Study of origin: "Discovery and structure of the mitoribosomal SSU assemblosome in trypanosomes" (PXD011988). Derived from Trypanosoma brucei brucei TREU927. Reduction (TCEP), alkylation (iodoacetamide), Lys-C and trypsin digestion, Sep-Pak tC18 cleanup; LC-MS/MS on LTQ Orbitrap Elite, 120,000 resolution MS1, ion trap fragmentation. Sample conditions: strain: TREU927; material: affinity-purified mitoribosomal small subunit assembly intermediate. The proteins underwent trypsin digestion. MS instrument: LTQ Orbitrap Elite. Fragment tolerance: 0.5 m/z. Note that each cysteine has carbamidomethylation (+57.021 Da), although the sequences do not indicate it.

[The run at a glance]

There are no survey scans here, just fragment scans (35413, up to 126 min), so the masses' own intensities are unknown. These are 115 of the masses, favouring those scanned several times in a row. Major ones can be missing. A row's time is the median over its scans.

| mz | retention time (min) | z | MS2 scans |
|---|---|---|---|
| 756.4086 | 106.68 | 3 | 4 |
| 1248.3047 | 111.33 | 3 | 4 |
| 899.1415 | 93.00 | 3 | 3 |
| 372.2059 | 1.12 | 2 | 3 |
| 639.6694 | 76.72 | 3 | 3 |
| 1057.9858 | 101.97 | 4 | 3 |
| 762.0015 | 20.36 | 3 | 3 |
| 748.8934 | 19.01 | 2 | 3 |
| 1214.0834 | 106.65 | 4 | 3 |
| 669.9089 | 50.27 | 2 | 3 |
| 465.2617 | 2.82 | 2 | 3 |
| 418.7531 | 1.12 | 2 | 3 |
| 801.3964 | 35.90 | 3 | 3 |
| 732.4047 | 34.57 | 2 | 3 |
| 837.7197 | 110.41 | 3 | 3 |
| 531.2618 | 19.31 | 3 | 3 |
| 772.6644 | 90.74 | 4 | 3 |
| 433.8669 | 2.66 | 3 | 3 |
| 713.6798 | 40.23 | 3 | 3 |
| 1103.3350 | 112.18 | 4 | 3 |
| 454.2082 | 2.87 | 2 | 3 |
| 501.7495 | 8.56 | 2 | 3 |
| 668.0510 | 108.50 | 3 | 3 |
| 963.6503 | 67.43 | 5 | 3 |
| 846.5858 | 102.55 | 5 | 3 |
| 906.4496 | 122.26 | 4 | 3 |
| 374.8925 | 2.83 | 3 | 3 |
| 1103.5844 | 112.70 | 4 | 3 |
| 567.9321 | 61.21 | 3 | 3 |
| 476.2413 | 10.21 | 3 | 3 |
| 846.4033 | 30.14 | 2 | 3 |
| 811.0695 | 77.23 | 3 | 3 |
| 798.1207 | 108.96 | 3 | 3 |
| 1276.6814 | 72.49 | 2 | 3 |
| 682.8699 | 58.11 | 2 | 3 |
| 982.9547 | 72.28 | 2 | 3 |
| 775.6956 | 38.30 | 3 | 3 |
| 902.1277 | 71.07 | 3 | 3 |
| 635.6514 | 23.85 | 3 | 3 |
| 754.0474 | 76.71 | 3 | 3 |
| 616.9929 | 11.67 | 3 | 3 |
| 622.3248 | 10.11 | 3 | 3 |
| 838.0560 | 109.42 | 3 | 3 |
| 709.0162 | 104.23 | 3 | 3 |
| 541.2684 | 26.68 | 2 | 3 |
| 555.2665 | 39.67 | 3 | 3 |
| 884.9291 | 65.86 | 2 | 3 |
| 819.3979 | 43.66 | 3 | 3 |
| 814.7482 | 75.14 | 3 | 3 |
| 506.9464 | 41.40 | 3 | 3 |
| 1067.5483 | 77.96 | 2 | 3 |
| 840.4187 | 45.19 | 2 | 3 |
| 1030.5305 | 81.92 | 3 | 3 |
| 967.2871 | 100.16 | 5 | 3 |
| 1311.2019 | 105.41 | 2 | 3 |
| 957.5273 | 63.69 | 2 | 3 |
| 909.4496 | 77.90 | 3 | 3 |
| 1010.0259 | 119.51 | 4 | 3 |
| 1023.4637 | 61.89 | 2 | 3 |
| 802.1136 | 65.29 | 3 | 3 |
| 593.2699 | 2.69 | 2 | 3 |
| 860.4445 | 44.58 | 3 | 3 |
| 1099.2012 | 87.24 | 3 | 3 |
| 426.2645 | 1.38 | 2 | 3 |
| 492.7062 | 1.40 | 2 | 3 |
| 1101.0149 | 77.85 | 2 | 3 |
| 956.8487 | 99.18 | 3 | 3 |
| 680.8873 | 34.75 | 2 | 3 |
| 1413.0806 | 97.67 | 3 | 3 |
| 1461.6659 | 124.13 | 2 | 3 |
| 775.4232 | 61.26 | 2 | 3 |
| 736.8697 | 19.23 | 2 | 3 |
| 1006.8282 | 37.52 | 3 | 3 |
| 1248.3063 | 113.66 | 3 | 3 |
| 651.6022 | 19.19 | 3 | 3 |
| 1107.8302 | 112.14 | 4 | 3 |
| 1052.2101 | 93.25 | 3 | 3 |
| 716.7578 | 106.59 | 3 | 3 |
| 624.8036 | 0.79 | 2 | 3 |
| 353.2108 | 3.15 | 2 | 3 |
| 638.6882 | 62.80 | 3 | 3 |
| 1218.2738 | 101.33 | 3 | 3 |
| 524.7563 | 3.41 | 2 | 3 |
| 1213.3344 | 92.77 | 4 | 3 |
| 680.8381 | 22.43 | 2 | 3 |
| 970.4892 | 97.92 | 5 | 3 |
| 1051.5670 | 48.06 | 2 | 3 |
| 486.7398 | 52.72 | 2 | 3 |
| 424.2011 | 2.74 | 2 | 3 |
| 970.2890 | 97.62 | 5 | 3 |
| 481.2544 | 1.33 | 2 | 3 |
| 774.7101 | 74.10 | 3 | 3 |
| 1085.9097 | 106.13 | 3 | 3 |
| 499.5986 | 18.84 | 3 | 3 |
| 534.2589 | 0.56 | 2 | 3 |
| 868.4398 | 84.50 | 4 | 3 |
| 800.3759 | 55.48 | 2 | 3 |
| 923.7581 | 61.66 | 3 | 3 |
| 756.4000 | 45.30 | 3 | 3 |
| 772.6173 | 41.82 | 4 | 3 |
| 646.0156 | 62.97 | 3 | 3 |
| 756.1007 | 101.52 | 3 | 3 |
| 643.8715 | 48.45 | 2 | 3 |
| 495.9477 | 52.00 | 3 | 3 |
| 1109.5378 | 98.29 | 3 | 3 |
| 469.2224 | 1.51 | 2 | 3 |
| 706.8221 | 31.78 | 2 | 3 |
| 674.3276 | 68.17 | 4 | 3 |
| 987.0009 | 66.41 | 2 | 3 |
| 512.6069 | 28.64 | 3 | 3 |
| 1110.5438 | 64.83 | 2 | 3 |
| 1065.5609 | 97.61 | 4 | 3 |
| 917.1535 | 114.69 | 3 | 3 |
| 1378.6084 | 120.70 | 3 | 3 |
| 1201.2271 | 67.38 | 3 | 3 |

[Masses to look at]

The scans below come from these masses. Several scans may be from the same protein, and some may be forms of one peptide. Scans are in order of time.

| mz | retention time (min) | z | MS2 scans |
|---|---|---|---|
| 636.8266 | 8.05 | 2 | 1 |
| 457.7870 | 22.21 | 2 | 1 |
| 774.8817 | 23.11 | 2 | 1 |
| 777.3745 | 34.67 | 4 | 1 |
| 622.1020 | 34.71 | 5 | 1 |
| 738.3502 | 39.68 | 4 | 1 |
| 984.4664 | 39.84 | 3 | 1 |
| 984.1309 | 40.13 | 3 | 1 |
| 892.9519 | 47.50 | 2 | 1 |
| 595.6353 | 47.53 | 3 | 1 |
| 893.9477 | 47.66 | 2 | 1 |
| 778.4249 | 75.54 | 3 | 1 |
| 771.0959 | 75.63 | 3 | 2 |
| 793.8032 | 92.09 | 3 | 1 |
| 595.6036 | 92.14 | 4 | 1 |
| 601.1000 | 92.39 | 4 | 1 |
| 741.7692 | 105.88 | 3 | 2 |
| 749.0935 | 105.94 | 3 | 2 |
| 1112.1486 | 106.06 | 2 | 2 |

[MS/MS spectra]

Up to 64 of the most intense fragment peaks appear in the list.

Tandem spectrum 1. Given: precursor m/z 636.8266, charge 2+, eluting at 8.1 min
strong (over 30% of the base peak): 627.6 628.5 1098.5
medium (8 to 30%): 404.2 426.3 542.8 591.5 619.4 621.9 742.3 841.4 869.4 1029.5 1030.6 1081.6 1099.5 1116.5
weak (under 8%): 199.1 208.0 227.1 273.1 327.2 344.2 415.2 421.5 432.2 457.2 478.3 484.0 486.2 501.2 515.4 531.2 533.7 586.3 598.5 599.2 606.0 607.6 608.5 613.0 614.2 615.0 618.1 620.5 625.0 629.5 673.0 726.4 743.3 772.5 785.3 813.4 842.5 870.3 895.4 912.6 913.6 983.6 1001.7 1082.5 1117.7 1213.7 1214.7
Peaks accounted for: y4 at 432.2, y5 at 531.2, y7 at 772.5, y9 at 1029.5, y9²⁺ at 515.4, y10 at 1116.5, b4 at 501.2, b5 at 614.2, b6 at 742.3, b7 at 841.4, b8 at 912.6, b9 at 983.6, b10 at 1098.5, y2-NH3 at 273.1, y3-NH3 at 344.2, y4-NH3 at 415.2, b2-NH3 at 227.1, b8-NH3 at 895.4, b10-NH3 at 1081.6, a5 at 586.3, a7 at 813.4, prec-H2O²⁺ at 627.6, b6 M+1 at 743.3, b7 M+1 at 842.5, y9 M+1 at 1030.6, b10-NH3 M+1 at 1082.5, y10 M+1 at 1117.7
Candidates:
#1 RSPCLQVAADR (secure, 99%)

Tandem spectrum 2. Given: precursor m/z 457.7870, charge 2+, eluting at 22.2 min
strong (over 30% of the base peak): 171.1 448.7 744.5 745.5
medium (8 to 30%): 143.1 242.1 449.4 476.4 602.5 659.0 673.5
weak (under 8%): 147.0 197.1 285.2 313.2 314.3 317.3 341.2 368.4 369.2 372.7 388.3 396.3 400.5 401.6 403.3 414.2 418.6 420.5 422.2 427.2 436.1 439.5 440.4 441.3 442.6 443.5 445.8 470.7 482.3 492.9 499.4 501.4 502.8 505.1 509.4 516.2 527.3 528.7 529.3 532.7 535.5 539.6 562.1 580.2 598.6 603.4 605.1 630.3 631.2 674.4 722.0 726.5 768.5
Peaks accounted for: y3 at 317.3, y4 at 388.3, y5 at 501.4, y6 at 602.5, y7 at 673.5, y8 at 744.5, b2 at 171.1, b3 at 242.1, b4 at 313.2, b5 at 414.2, b6 at 527.3, b9 at 768.5, y8-H2O at 726.5, b5-H2O at 396.3, b6-H2O at 509.4, a2 at 143.1, a4 at 285.2, prec-H2O²⁺ at 448.7, y6 M+1 at 603.4, y7 M+1 at 674.4, y8 M+1 at 745.5
Candidates:
#1 AVAATLAGLK (secure, 99%)

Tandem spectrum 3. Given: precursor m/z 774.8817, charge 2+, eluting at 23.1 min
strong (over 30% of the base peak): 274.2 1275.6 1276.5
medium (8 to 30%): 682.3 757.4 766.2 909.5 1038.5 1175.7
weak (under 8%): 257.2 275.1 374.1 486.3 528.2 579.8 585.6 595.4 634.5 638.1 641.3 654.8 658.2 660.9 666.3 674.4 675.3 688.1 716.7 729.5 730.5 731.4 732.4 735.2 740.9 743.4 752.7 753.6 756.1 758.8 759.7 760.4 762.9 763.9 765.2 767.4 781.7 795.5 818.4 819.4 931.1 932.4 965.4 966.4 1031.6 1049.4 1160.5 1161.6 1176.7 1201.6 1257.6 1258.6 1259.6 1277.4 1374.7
Peaks accounted for: y2 at 274.2, y8 at 965.4, y10 at 1175.7, b3 at 374.1, b8 at 932.4, b9 at 1031.6, b10 at 1160.5, b11 at 1275.6, b12 at 1374.7, y2-NH3 at 257.2, b11-H2O at 1257.6, b11-NH3 at 1258.6, prec-H2O²⁺ at 766.2, y8 M+1 at 966.4, b10 M+1 at 1161.6, y10 M+1 at 1176.7, b11-NH3 M+1 at 1259.6, b11 M+1 at 1276.5
Candidates:
#1 CGRPIFSNVEDVR (secure, 99%)

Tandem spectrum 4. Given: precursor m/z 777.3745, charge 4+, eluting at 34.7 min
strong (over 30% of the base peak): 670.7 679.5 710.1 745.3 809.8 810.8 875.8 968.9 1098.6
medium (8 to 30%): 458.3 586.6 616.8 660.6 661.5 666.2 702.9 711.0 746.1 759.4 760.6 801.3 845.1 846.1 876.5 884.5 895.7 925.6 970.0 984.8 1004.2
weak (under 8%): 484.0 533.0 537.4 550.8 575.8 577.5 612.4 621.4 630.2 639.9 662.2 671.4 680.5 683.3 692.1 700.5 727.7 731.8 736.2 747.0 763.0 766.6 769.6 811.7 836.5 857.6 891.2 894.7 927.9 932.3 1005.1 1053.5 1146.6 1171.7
Peaks accounted for: y12²⁺ at 660.6, y13²⁺ at 710.1, y16²⁺ at 875.8, y18²⁺ at 968.9, y19²⁺ at 1004.2, y20²⁺ at 1053.5, y20³⁺ at 702.9, b10 at 1171.7, b10²⁺ at 586.6, b12²⁺ at 679.5, b15²⁺ at 845.1, y14²⁺ or b13²⁺ at 745.3, b14²⁺ or y15²⁺ at 809.8
Candidates:
#1 FCHKDPDTVASVMEAVPIDAAEPTHGRR (probable, 90%)

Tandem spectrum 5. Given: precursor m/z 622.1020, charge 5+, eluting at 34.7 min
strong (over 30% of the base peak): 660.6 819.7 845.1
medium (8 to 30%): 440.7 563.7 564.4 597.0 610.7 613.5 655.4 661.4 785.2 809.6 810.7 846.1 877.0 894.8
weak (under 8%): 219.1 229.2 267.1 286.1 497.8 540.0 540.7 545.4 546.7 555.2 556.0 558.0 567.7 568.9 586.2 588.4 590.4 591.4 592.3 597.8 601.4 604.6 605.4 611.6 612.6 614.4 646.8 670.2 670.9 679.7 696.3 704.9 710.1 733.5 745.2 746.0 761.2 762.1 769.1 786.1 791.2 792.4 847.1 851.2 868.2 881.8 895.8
Peaks accounted for: y12²⁺ at 660.6, b6 at 785.2, b14²⁺ at 809.6, b15²⁺ at 845.1, b15³⁺ at 563.7, b16²⁺ at 894.8, b16³⁺ at 597.0, b6 M+1 at 786.1
Candidates:
#1 FCHKDPDTVASVMEAVPIDAAEPTHGRR (probable, 90%)

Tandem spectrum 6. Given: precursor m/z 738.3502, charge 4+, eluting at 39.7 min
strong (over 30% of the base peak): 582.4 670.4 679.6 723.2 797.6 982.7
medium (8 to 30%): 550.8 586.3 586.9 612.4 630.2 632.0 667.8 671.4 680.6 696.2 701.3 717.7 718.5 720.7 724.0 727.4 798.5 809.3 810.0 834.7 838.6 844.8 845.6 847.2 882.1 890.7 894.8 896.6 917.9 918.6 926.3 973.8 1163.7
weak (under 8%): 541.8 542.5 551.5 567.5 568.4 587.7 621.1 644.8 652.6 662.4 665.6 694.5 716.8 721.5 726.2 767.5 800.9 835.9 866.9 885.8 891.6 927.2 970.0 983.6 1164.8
Compared with scan 4, this peptide measures about 156.10 Da lighter. The peaks in common include that scan's b10²⁺, b12²⁺ and b15²⁺. Moved by the same mass, divided by the ion's charge: scan 4's y12²⁺ to 582.4 (y11²⁺ here), y13²⁺ to 632.0 (y12²⁺ here), y16²⁺ to 797.6 (y15²⁺ here), y18²⁺ to 890.7 (y17²⁺ here).
Peaks accounted for: y5 at 567.5, y6 at 696.2, y8 at 838.6, y11 at 1163.7, y11²⁺ at 582.4, y12²⁺ at 632.0, y13²⁺ at 667.8, y15²⁺ at 797.6, y16²⁺ at 847.2, y17²⁺ at 890.7, b9²⁺ at 550.8, b10²⁺ at 586.3, b12²⁺ at 679.6, b14²⁺ at 809.3, b15²⁺ at 844.8, b16²⁺ at 894.8, y18²⁺ or b26³⁺ at 926.3, y11 M+1 at 1164.8
Candidates:
#1 FCHKDPDTVASVMEAVPIDAAEPTHGR (secure, 99%)

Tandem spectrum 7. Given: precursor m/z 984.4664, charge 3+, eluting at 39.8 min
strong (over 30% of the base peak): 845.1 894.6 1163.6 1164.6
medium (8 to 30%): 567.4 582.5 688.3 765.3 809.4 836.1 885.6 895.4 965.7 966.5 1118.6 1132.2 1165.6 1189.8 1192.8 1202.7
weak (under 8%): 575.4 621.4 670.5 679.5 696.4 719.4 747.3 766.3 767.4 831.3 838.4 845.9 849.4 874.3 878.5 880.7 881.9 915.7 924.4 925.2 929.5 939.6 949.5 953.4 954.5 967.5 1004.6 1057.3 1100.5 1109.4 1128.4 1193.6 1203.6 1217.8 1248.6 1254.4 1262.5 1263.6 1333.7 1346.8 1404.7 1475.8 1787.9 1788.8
Peaks accounted for: y5 at 567.4, y6 at 696.4, y8 at 838.4, y9 at 953.4, y11 at 1163.6, y11²⁺ at 582.5, y13 at 1333.7, y22²⁺ at 1132.2, y23²⁺ at 1189.8, b5 at 688.3, b9 at 1100.5, b14²⁺ at 809.4, b15²⁺ at 845.1, b16 at 1787.9, b16²⁺ at 894.6, b19²⁺ at 1057.3, b22²⁺ at 1192.8, b16-H2O²⁺ at 885.6, b15-H2O²⁺ or y24³⁺ at 836.1, y9 M+1 at 954.5, y11 M+1 at 1164.6, b16 M+1 at 1788.8
Candidates:
#1 FCHKDPDTVASVMEAVPIDAAEPTHGR selected as M+1 (probable, 90%)

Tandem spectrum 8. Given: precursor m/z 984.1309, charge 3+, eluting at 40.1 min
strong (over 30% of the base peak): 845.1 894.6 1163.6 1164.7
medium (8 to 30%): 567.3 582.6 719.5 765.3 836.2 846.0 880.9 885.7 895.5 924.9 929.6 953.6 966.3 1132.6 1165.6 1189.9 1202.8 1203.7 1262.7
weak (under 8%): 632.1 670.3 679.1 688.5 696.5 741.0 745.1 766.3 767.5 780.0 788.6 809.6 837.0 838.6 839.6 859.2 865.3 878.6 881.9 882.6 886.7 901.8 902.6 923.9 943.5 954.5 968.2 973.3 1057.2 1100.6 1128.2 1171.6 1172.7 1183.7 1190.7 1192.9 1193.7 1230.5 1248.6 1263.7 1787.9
Same neutral mass as scan 6, in a different charge state and at about the same time. Shared peaks include that scan's b14²⁺, b15²⁺, b16²⁺, y5, y6, y11 and y11²⁺.
Peaks accounted for: y5 at 567.3, y6 at 696.5, y9 at 953.6, y11 at 1163.6, y11²⁺ at 582.6, y12 at 1262.7, y23²⁺ at 1189.9, b5 at 688.5, b9 at 1100.6, b10 at 1171.6, b13²⁺ at 745.1, b14²⁺ at 809.6, b15²⁺ at 845.1, b16 at 1787.9, b16²⁺ at 894.6, b19²⁺ at 1057.2, b21²⁺ at 1128.2, b5-H2O at 670.3, b16-H2O²⁺ at 885.7, b15-H2O²⁺ or y24³⁺ at 836.2, y9 M+1 at 954.5, y11 M+1 at 1164.7, y12 M+1 at 1263.7
Candidates:
#1 FCHKDPDTVASVMEAVPIDAAEPTHGR (secure, 99%)

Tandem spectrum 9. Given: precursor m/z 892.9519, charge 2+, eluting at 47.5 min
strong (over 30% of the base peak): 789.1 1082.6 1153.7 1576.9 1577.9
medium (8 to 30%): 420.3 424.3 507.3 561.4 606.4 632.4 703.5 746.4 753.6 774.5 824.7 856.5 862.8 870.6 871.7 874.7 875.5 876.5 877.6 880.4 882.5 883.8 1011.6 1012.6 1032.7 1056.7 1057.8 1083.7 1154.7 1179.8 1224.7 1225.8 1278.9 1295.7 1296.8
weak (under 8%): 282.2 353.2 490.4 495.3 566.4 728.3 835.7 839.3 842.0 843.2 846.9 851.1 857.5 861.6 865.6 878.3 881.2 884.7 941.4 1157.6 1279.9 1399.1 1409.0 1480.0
Peaks accounted for: y4 at 420.3, y5 at 507.3, y6 at 606.4, y7 at 753.6, y8 at 882.5, y9 at 1011.6, y10 at 1082.6, y11 at 1153.7, y12 at 1224.7, y13 at 1295.7, y15 at 1480.0, y16 at 1576.9, y16²⁺ at 789.1, y17²⁺ at 824.7, b5 at 490.4, b6 at 561.4, b7 at 632.4, b8 at 703.5, b9 at 774.5, b11 at 1032.7, b12 at 1179.8, y8-NH3 at 865.6, y9 M+1 at 1012.6, y10 M+1 at 1083.7, y11 M+1 at 1154.7, y12 M+1 at 1225.8, y13 M+1 at 1296.8, y16 M+1 at 1577.9
Candidates:
#1 HAPALAAAAEEFVSSSAR (secure, 99%)

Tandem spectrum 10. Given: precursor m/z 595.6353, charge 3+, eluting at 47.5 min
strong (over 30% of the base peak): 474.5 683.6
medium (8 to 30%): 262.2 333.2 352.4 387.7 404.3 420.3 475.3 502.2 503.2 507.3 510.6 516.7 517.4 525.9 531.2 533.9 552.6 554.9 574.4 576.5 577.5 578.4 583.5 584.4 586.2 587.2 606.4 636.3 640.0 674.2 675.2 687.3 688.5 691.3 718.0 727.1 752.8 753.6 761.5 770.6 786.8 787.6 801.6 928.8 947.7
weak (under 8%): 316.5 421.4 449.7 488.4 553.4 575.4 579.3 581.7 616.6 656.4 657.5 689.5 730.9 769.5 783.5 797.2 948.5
Same neutral mass as scan 9, in a different charge state and at about the same time. Recurring here: scan 9's y4, y5, y6 and y7.
Peaks accounted for: y3 at 333.2, y4 at 420.3, y5 at 507.3, y6 at 606.4, y7 at 753.6, b8²⁺ at 352.4, b9²⁺ at 387.7, b11²⁺ at 516.7, b14²⁺ at 683.6, b15²⁺ at 727.1, b16²⁺ at 770.6, y4 M+1 at 421.4
Candidates:
#1 HAPALAAAAEEFVSSSAR (secure, 99%)

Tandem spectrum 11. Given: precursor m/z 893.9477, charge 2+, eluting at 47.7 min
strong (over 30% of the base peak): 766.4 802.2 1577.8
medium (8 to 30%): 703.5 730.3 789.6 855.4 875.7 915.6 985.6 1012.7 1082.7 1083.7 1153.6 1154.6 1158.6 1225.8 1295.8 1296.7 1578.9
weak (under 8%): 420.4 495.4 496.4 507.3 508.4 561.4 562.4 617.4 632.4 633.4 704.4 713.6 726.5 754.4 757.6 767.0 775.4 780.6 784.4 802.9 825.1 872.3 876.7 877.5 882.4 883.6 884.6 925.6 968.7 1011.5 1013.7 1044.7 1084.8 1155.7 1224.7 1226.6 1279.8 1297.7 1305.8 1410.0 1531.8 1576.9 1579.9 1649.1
Peaks accounted for: y4 at 420.4, y5 at 507.3, y8 at 882.4, y9 at 1011.5, y10 at 1082.7, y11 at 1153.6, y12 at 1224.7, y13 at 1295.8, y16 at 1576.9, b6 at 561.4, b7 at 632.4, b8 at 703.5
Candidates:
#1 HAPALAAAAEEFVSSSAR selected as M+2 (probable, 90%)

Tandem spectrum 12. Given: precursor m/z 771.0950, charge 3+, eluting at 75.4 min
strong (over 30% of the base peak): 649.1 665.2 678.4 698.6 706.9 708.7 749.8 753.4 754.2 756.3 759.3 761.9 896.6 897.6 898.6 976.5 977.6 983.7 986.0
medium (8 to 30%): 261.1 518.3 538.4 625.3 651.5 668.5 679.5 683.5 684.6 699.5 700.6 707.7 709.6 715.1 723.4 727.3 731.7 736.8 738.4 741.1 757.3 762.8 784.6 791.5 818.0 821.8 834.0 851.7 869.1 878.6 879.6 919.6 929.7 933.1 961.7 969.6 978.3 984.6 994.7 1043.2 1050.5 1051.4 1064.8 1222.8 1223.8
Peaks accounted for: y2 at 261.1, y5 at 518.3, y6 at 678.4, y7 at 791.5, y8 at 919.6, y9 at 976.5, y13²⁺ at 665.2, y14²⁺ at 708.7, y16²⁺ at 821.8, y18²⁺ at 929.7, y19²⁺ at 986.0, y20²⁺ at 1050.5, b8 at 896.6, b9 at 983.7, b12 at 1222.8, b13²⁺ at 668.5, b18²⁺ at 933.1, b8-H2O at 878.6, b8-NH3 at 879.6, y6 M+1 at 679.5, y9 M+1 at 977.6, b9 M+1 at 984.6, b12 M+1 at 1223.8
Candidates:
#1 IVQLSEILSPAAIGQICASVNK (secure, 99%)

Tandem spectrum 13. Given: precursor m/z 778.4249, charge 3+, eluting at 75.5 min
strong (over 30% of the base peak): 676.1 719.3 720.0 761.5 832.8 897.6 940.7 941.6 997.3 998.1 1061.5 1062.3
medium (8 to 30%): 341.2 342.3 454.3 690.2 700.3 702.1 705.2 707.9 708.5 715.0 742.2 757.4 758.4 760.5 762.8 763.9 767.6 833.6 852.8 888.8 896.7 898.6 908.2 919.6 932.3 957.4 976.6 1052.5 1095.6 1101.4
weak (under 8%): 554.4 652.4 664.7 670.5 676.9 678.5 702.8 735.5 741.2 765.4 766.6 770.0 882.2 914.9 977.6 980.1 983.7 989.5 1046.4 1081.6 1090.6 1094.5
Peaks accounted for: -
Candidates: not identified

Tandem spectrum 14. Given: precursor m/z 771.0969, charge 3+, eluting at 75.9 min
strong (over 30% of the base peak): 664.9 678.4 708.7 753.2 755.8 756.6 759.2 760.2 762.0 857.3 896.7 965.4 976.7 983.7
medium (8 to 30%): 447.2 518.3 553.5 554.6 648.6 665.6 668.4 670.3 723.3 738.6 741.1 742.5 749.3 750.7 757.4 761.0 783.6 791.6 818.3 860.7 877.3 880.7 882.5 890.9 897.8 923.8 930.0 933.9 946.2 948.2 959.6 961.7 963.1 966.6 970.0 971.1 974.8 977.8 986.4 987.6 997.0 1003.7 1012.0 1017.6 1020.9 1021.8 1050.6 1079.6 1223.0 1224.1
Same precursor as scan 12. Recurring here: that scan's b12, b13²⁺, y5, y6, y7, y13²⁺, y14²⁺ and y19²⁺.
Peaks accounted for: y4 at 447.2, y5 at 518.3, y6 at 678.4, y7 at 791.6, y13²⁺ at 664.9, y14²⁺ at 708.7, y19²⁺ at 986.4, b6 at 670.3, b7 at 783.6, b8 at 896.7, b9 at 983.7, b12 at 1223.0, b13²⁺ at 668.4, y9-NH3 at 959.6, y9 or b19²⁺ at 976.7, b12 M+1 at 1224.1
Candidates:
#1 IVQLSEILSPAAIGQICASVNK (secure, 99%)

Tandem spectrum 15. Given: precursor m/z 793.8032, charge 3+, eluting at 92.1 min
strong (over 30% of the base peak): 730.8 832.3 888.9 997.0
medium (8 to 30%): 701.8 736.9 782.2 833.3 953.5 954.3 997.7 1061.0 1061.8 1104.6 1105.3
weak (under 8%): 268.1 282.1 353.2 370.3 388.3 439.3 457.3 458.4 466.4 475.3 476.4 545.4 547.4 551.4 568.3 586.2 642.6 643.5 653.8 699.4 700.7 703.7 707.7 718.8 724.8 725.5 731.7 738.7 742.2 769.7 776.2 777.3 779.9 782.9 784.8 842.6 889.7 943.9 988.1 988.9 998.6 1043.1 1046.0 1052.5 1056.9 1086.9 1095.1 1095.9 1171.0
Peaks accounted for: y4 at 545.4, y5 at 642.6, y7 at 842.6, y15²⁺ at 832.3, y16²⁺ at 888.9, y17²⁺ at 953.5, y18²⁺ at 997.0, y19²⁺ at 1061.0, y20²⁺ at 1104.6, y20³⁺ at 736.9, b15²⁺ at 769.7, b6-H2O at 586.2, y20-H2O³⁺ or y20-NH3³⁺ at 730.8
Candidates:
#1 TASQSELPALLVILTSLPELKR (secure, 99%)

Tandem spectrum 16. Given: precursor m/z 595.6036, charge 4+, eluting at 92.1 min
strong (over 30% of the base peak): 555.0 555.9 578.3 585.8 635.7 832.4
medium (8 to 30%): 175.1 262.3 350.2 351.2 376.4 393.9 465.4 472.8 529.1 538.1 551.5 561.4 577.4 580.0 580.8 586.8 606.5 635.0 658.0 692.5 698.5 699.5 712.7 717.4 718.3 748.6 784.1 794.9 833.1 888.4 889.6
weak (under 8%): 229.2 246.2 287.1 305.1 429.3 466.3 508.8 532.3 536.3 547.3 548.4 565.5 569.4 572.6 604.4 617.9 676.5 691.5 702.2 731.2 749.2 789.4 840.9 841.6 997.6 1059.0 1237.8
Peaks accounted for: y1 at 175.1, y9²⁺ at 529.1, y10²⁺ at 585.8, y11²⁺ at 635.0, y12²⁺ at 691.5, y15²⁺ at 832.4, y15³⁺ at 555.0, y16²⁺ at 888.4, b6 at 604.4, b7 at 717.4, b11-H2O²⁺ at 547.3
Candidates:
#1 TASQSELPALLVILTSLPELKR (probable, 90%)

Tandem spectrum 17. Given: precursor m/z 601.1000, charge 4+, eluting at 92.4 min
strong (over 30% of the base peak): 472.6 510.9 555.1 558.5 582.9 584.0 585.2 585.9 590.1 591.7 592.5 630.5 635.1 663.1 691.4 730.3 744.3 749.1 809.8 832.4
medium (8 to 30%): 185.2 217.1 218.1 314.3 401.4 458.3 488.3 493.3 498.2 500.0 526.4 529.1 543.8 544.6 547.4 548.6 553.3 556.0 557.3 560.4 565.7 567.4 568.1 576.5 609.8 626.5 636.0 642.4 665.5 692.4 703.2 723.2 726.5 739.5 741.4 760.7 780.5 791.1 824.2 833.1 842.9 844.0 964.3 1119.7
Against scan 15, this peptide measures about 21.98 Da heavier. Shared peaks include that scan's y5 and y15²⁺. Moved by the same mass, divided by the ion's charge: that scan's b15²⁺ to 780.5, y17²⁺ to 964.3.
Peaks accounted for: y5 at 642.4, y8²⁺ at 472.6, y11²⁺ at 635.1, y12²⁺ at 691.4, y15²⁺ at 832.4, y15³⁺ at 555.1, y17²⁺ at 964.3, b11²⁺ at 567.4, b14²⁺ at 730.3, b15²⁺ at 780.5, b16²⁺ at 824.2, b11-H2O²⁺ at 558.5
Candidates:
#1 TASQSELPALLVILTSLPELKR, carrying a sodium ion in place of a proton (+21.982 Da) at an undetermined site (probable, 90%)

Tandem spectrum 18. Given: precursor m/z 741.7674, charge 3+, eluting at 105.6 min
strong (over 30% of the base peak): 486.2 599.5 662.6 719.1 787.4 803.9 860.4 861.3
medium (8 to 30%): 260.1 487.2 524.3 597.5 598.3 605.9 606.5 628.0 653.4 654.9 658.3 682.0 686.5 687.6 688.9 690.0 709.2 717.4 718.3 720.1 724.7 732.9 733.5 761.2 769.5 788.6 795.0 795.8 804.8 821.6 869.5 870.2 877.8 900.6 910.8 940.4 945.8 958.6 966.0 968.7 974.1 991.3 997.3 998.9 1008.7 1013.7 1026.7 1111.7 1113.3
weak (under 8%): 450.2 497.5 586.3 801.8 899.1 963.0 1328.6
Peaks accounted for: y4 at 486.2, y5 at 599.5, y6 at 686.5, y7 at 787.4, y8 at 900.6, y9 at 1013.7, b7 at 717.4, b11 at 1111.7, b12²⁺ at 605.9, b13²⁺ at 662.6, b14²⁺ at 719.1, b17²⁺ at 869.5, y15-H2O²⁺ at 801.8, b6-H2O at 586.3, b13-H2O²⁺ at 653.4, b16-H2O²⁺ at 803.9, b17-H2O²⁺ at 860.4, b3 or y2 at 260.1, b15²⁺ or y7-H2O at 769.5, y4 M+1 at 487.2
Candidates:
#1 TASQSELPALLVILTSLPELK (secure, 98%)

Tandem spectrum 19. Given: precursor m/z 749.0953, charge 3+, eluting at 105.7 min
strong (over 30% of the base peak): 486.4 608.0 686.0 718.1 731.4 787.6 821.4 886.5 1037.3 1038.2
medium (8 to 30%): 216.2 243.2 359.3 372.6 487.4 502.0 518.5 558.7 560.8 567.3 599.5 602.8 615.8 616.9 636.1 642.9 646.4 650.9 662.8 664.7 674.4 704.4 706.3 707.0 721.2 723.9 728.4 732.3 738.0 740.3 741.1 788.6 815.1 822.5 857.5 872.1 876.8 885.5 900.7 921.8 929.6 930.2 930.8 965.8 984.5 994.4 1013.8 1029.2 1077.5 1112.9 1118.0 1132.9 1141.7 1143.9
Peaks accounted for: -
Candidates: not identified

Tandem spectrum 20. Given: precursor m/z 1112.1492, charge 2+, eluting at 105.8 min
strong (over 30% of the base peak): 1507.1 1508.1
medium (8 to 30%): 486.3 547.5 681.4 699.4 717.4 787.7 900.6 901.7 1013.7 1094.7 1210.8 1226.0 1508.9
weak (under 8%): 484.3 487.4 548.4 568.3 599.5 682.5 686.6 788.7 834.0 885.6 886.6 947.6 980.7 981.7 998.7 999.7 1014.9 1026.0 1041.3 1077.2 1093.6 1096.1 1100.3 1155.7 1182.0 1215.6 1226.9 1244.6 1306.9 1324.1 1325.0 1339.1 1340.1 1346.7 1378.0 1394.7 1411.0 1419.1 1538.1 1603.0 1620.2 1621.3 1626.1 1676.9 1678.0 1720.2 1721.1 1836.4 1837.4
The same neutral mass as scan 18, in a different charge state and at about the same time. The peaks in common include scan 18's b7, y4, y5, y6, y7, y8 and y9.
Peaks accounted for: y4 at 486.3, y5 at 599.5, y6 at 686.6, y7 at 787.7, y8 at 900.6, y9 at 1013.7, y11 at 1226.0, y12 at 1339.1, y14 at 1507.1, y15 at 1620.2, y17 at 1836.4, b7 at 717.4, b9 at 885.6, b10 at 998.7, b12 at 1210.8, b13 at 1324.1, b15 at 1538.1, b7-H2O at 699.4, b10-H2O at 980.7, b11-NH3 at 1094.7, b13-NH3 at 1306.9, b17-H2O at 1720.2, b17-NH3 at 1721.1, y4 M+1 at 487.4, y7 M+1 at 788.7, y8 M+1 at 901.7, b10 M+1 at 999.7, y9 M+1 at 1014.9, y11 M+1 at 1226.9, y12 M+1 at 1340.1, y14 M+1 at 1508.1, y15 M+1 at 1621.3, y17 M+1 at 1837.4
Candidates:
#1 TASQSELPALLVILTSLPELK (secure, 99%)

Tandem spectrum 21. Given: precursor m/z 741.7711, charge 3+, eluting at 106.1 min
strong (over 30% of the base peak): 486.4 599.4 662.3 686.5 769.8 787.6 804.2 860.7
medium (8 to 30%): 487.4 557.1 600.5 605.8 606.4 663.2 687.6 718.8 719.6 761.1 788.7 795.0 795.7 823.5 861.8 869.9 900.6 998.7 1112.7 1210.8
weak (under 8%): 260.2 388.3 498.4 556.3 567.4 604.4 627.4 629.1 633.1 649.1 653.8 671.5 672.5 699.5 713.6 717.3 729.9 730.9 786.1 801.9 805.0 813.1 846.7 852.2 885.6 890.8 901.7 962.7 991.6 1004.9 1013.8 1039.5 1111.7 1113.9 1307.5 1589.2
The same neutral mass as scan 20, at another charge and at about the same time. Recurring here: that scan's b10, b12, y4, y5, y6, y7, y8 and y9.
Peaks accounted for: y4 at 486.4, y5 at 599.4, y6 at 686.5, y7 at 787.6, y8 at 900.6, y9 at 1013.8, y10 at 1112.7, y10²⁺ at 557.1, b3 at 260.2, b4 at 388.3, b6 at 604.4, b7 at 717.3, b9 at 885.6, b10 at 998.7, b11 at 1111.7, b11²⁺ at 556.3, b12 at 1210.8, b12²⁺ at 605.8, b13²⁺ at 662.3, b14²⁺ at 718.8, b15²⁺ at 769.8, b16²⁺ at 813.1, b17²⁺ at 869.9, b7-H2O at 699.5, b16-H2O²⁺ at 804.2, b17-H2O²⁺ at 860.7, y4 M+1 at 487.4, y5 M+1 at 600.5, y6 M+1 at 687.6, y7 M+1 at 788.7, y8 M+1 at 901.7
Candidates:
#1 TASQSELPALLVILTSLPELK (probable, 90%)

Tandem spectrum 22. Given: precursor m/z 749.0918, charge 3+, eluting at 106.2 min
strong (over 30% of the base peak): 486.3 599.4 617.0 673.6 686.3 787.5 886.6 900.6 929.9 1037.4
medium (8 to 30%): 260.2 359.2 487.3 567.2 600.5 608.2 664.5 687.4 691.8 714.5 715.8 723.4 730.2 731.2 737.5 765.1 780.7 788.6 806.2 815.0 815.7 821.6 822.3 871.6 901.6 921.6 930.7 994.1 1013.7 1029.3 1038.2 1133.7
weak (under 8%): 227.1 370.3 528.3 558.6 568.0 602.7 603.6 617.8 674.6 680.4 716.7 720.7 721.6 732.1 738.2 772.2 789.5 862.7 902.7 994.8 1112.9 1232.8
Peaks accounted for: -
Candidates: no reliable match

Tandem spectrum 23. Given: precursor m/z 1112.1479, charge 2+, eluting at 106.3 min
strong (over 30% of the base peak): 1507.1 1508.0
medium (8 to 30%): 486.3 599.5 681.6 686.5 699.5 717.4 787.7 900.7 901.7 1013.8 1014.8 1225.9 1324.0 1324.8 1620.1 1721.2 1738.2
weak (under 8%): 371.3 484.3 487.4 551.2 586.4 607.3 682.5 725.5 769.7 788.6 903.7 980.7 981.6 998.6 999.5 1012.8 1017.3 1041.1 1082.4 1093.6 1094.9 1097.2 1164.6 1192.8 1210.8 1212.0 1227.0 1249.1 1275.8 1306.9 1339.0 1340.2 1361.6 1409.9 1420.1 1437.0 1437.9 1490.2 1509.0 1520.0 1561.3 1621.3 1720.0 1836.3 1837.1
Same neutral mass as scan 18, in a different charge state. Recurring here: that scan's b7, y4, y5, y6, y7, y8 and y9.
Peaks accounted for: y4 at 486.3, y5 at 599.5, y6 at 686.5, y7 at 787.7, y8 at 900.7, y9 at 1013.8, y11 at 1225.9, y12 at 1339.0, y13 at 1409.9, y14 at 1507.1, y15 at 1620.1, y17 at 1836.3, b7 at 717.4, b10 at 998.6, b12 at 1210.8, b13 at 1324.0, b14 at 1437.0, b17 at 1738.2, y10-H2O at 1094.9, y14-NH3 at 1490.2, b4-NH3 at 371.3, b6-H2O at 586.4, b7-H2O at 699.5, b10-H2O at 980.7, b10-NH3 at 981.6, b12-H2O at 1192.8, b13-NH3 at 1306.9, b15-H2O at 1520.0, b17-NH3 at 1721.2, y4 M+1 at 487.4, y7 M+1 at 788.6, y8 M+1 at 901.7, y9 M+1 at 1014.8, y11 M+1 at 1227.0, y14 M+1 at 1508.0, y15 M+1 at 1621.3, y17 M+1 at 1837.1
Candidates:
#1 TASQSELPALLVILTSLPELK (secure, 99%)

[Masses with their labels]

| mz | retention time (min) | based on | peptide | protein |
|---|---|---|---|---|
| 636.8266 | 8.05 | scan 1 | RSPCLQVAADR | 27H14.10 |
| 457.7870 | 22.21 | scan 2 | AVAATLAGLK | 27H14.10 |
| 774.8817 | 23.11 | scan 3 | CGRPIFSNVEDVR | 27H14.10 |
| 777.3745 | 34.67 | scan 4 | FCHKDPDTVASVMEAVPIDAAEPTHGRR | 27H14.10 |
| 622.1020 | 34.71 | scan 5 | FCHKDPDTVASVMEAVPIDAAEPTHGRR | 27H14.10 |
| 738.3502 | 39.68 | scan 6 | FCHKDPDTVASVMEAVPIDAAEPTHGR | 27H14.10 |
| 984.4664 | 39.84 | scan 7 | FCHKDPDTVASVMEAVPIDAAEPTHGR selected as M+1 | 27H14.10 |
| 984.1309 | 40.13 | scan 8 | FCHKDPDTVASVMEAVPIDAAEPTHGR | 27H14.10 |
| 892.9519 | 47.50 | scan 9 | HAPALAAAAEEFVSSSAR | 27H14.10 |
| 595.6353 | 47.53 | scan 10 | HAPALAAAAEEFVSSSAR | 27H14.10 |
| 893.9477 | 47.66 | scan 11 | HAPALAAAAEEFVSSSAR selected as M+2 | 27H14.10 |
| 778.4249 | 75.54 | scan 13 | unassigned | - |
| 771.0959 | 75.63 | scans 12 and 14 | IVQLSEILSPAAIGQICASVNK | 27H14.10 |
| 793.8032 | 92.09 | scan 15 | TASQSELPALLVILTSLPELKR | 27H14.10 |
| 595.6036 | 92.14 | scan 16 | TASQSELPALLVILTSLPELKR | 27H14.10 |
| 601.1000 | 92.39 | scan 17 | TASQSELPALLVILTSLPELKR plus a sodium ion in place of a proton (+21.982 Da), site not determined | 27H14.10 |
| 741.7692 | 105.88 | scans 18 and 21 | TASQSELPALLVILTSLPELK | 27H14.10 |
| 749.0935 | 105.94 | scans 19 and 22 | unassigned | - |
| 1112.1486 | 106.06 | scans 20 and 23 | TASQSELPALLVILTSLPELK | 27H14.10 |

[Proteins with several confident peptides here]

- Scans 1, 2, 3, 4, 5, 6, 7, 8, 9, 10, 11, 12, 14, 15, 16, 17, 18, 20, 21 and 23: 9 peptides of Mitochondrial RNA binding complex 1 subunit (27H14.10, Q585T1). These scans cover residues 13-25, 53-80, 101-110 and 132-203 of its 872 residues.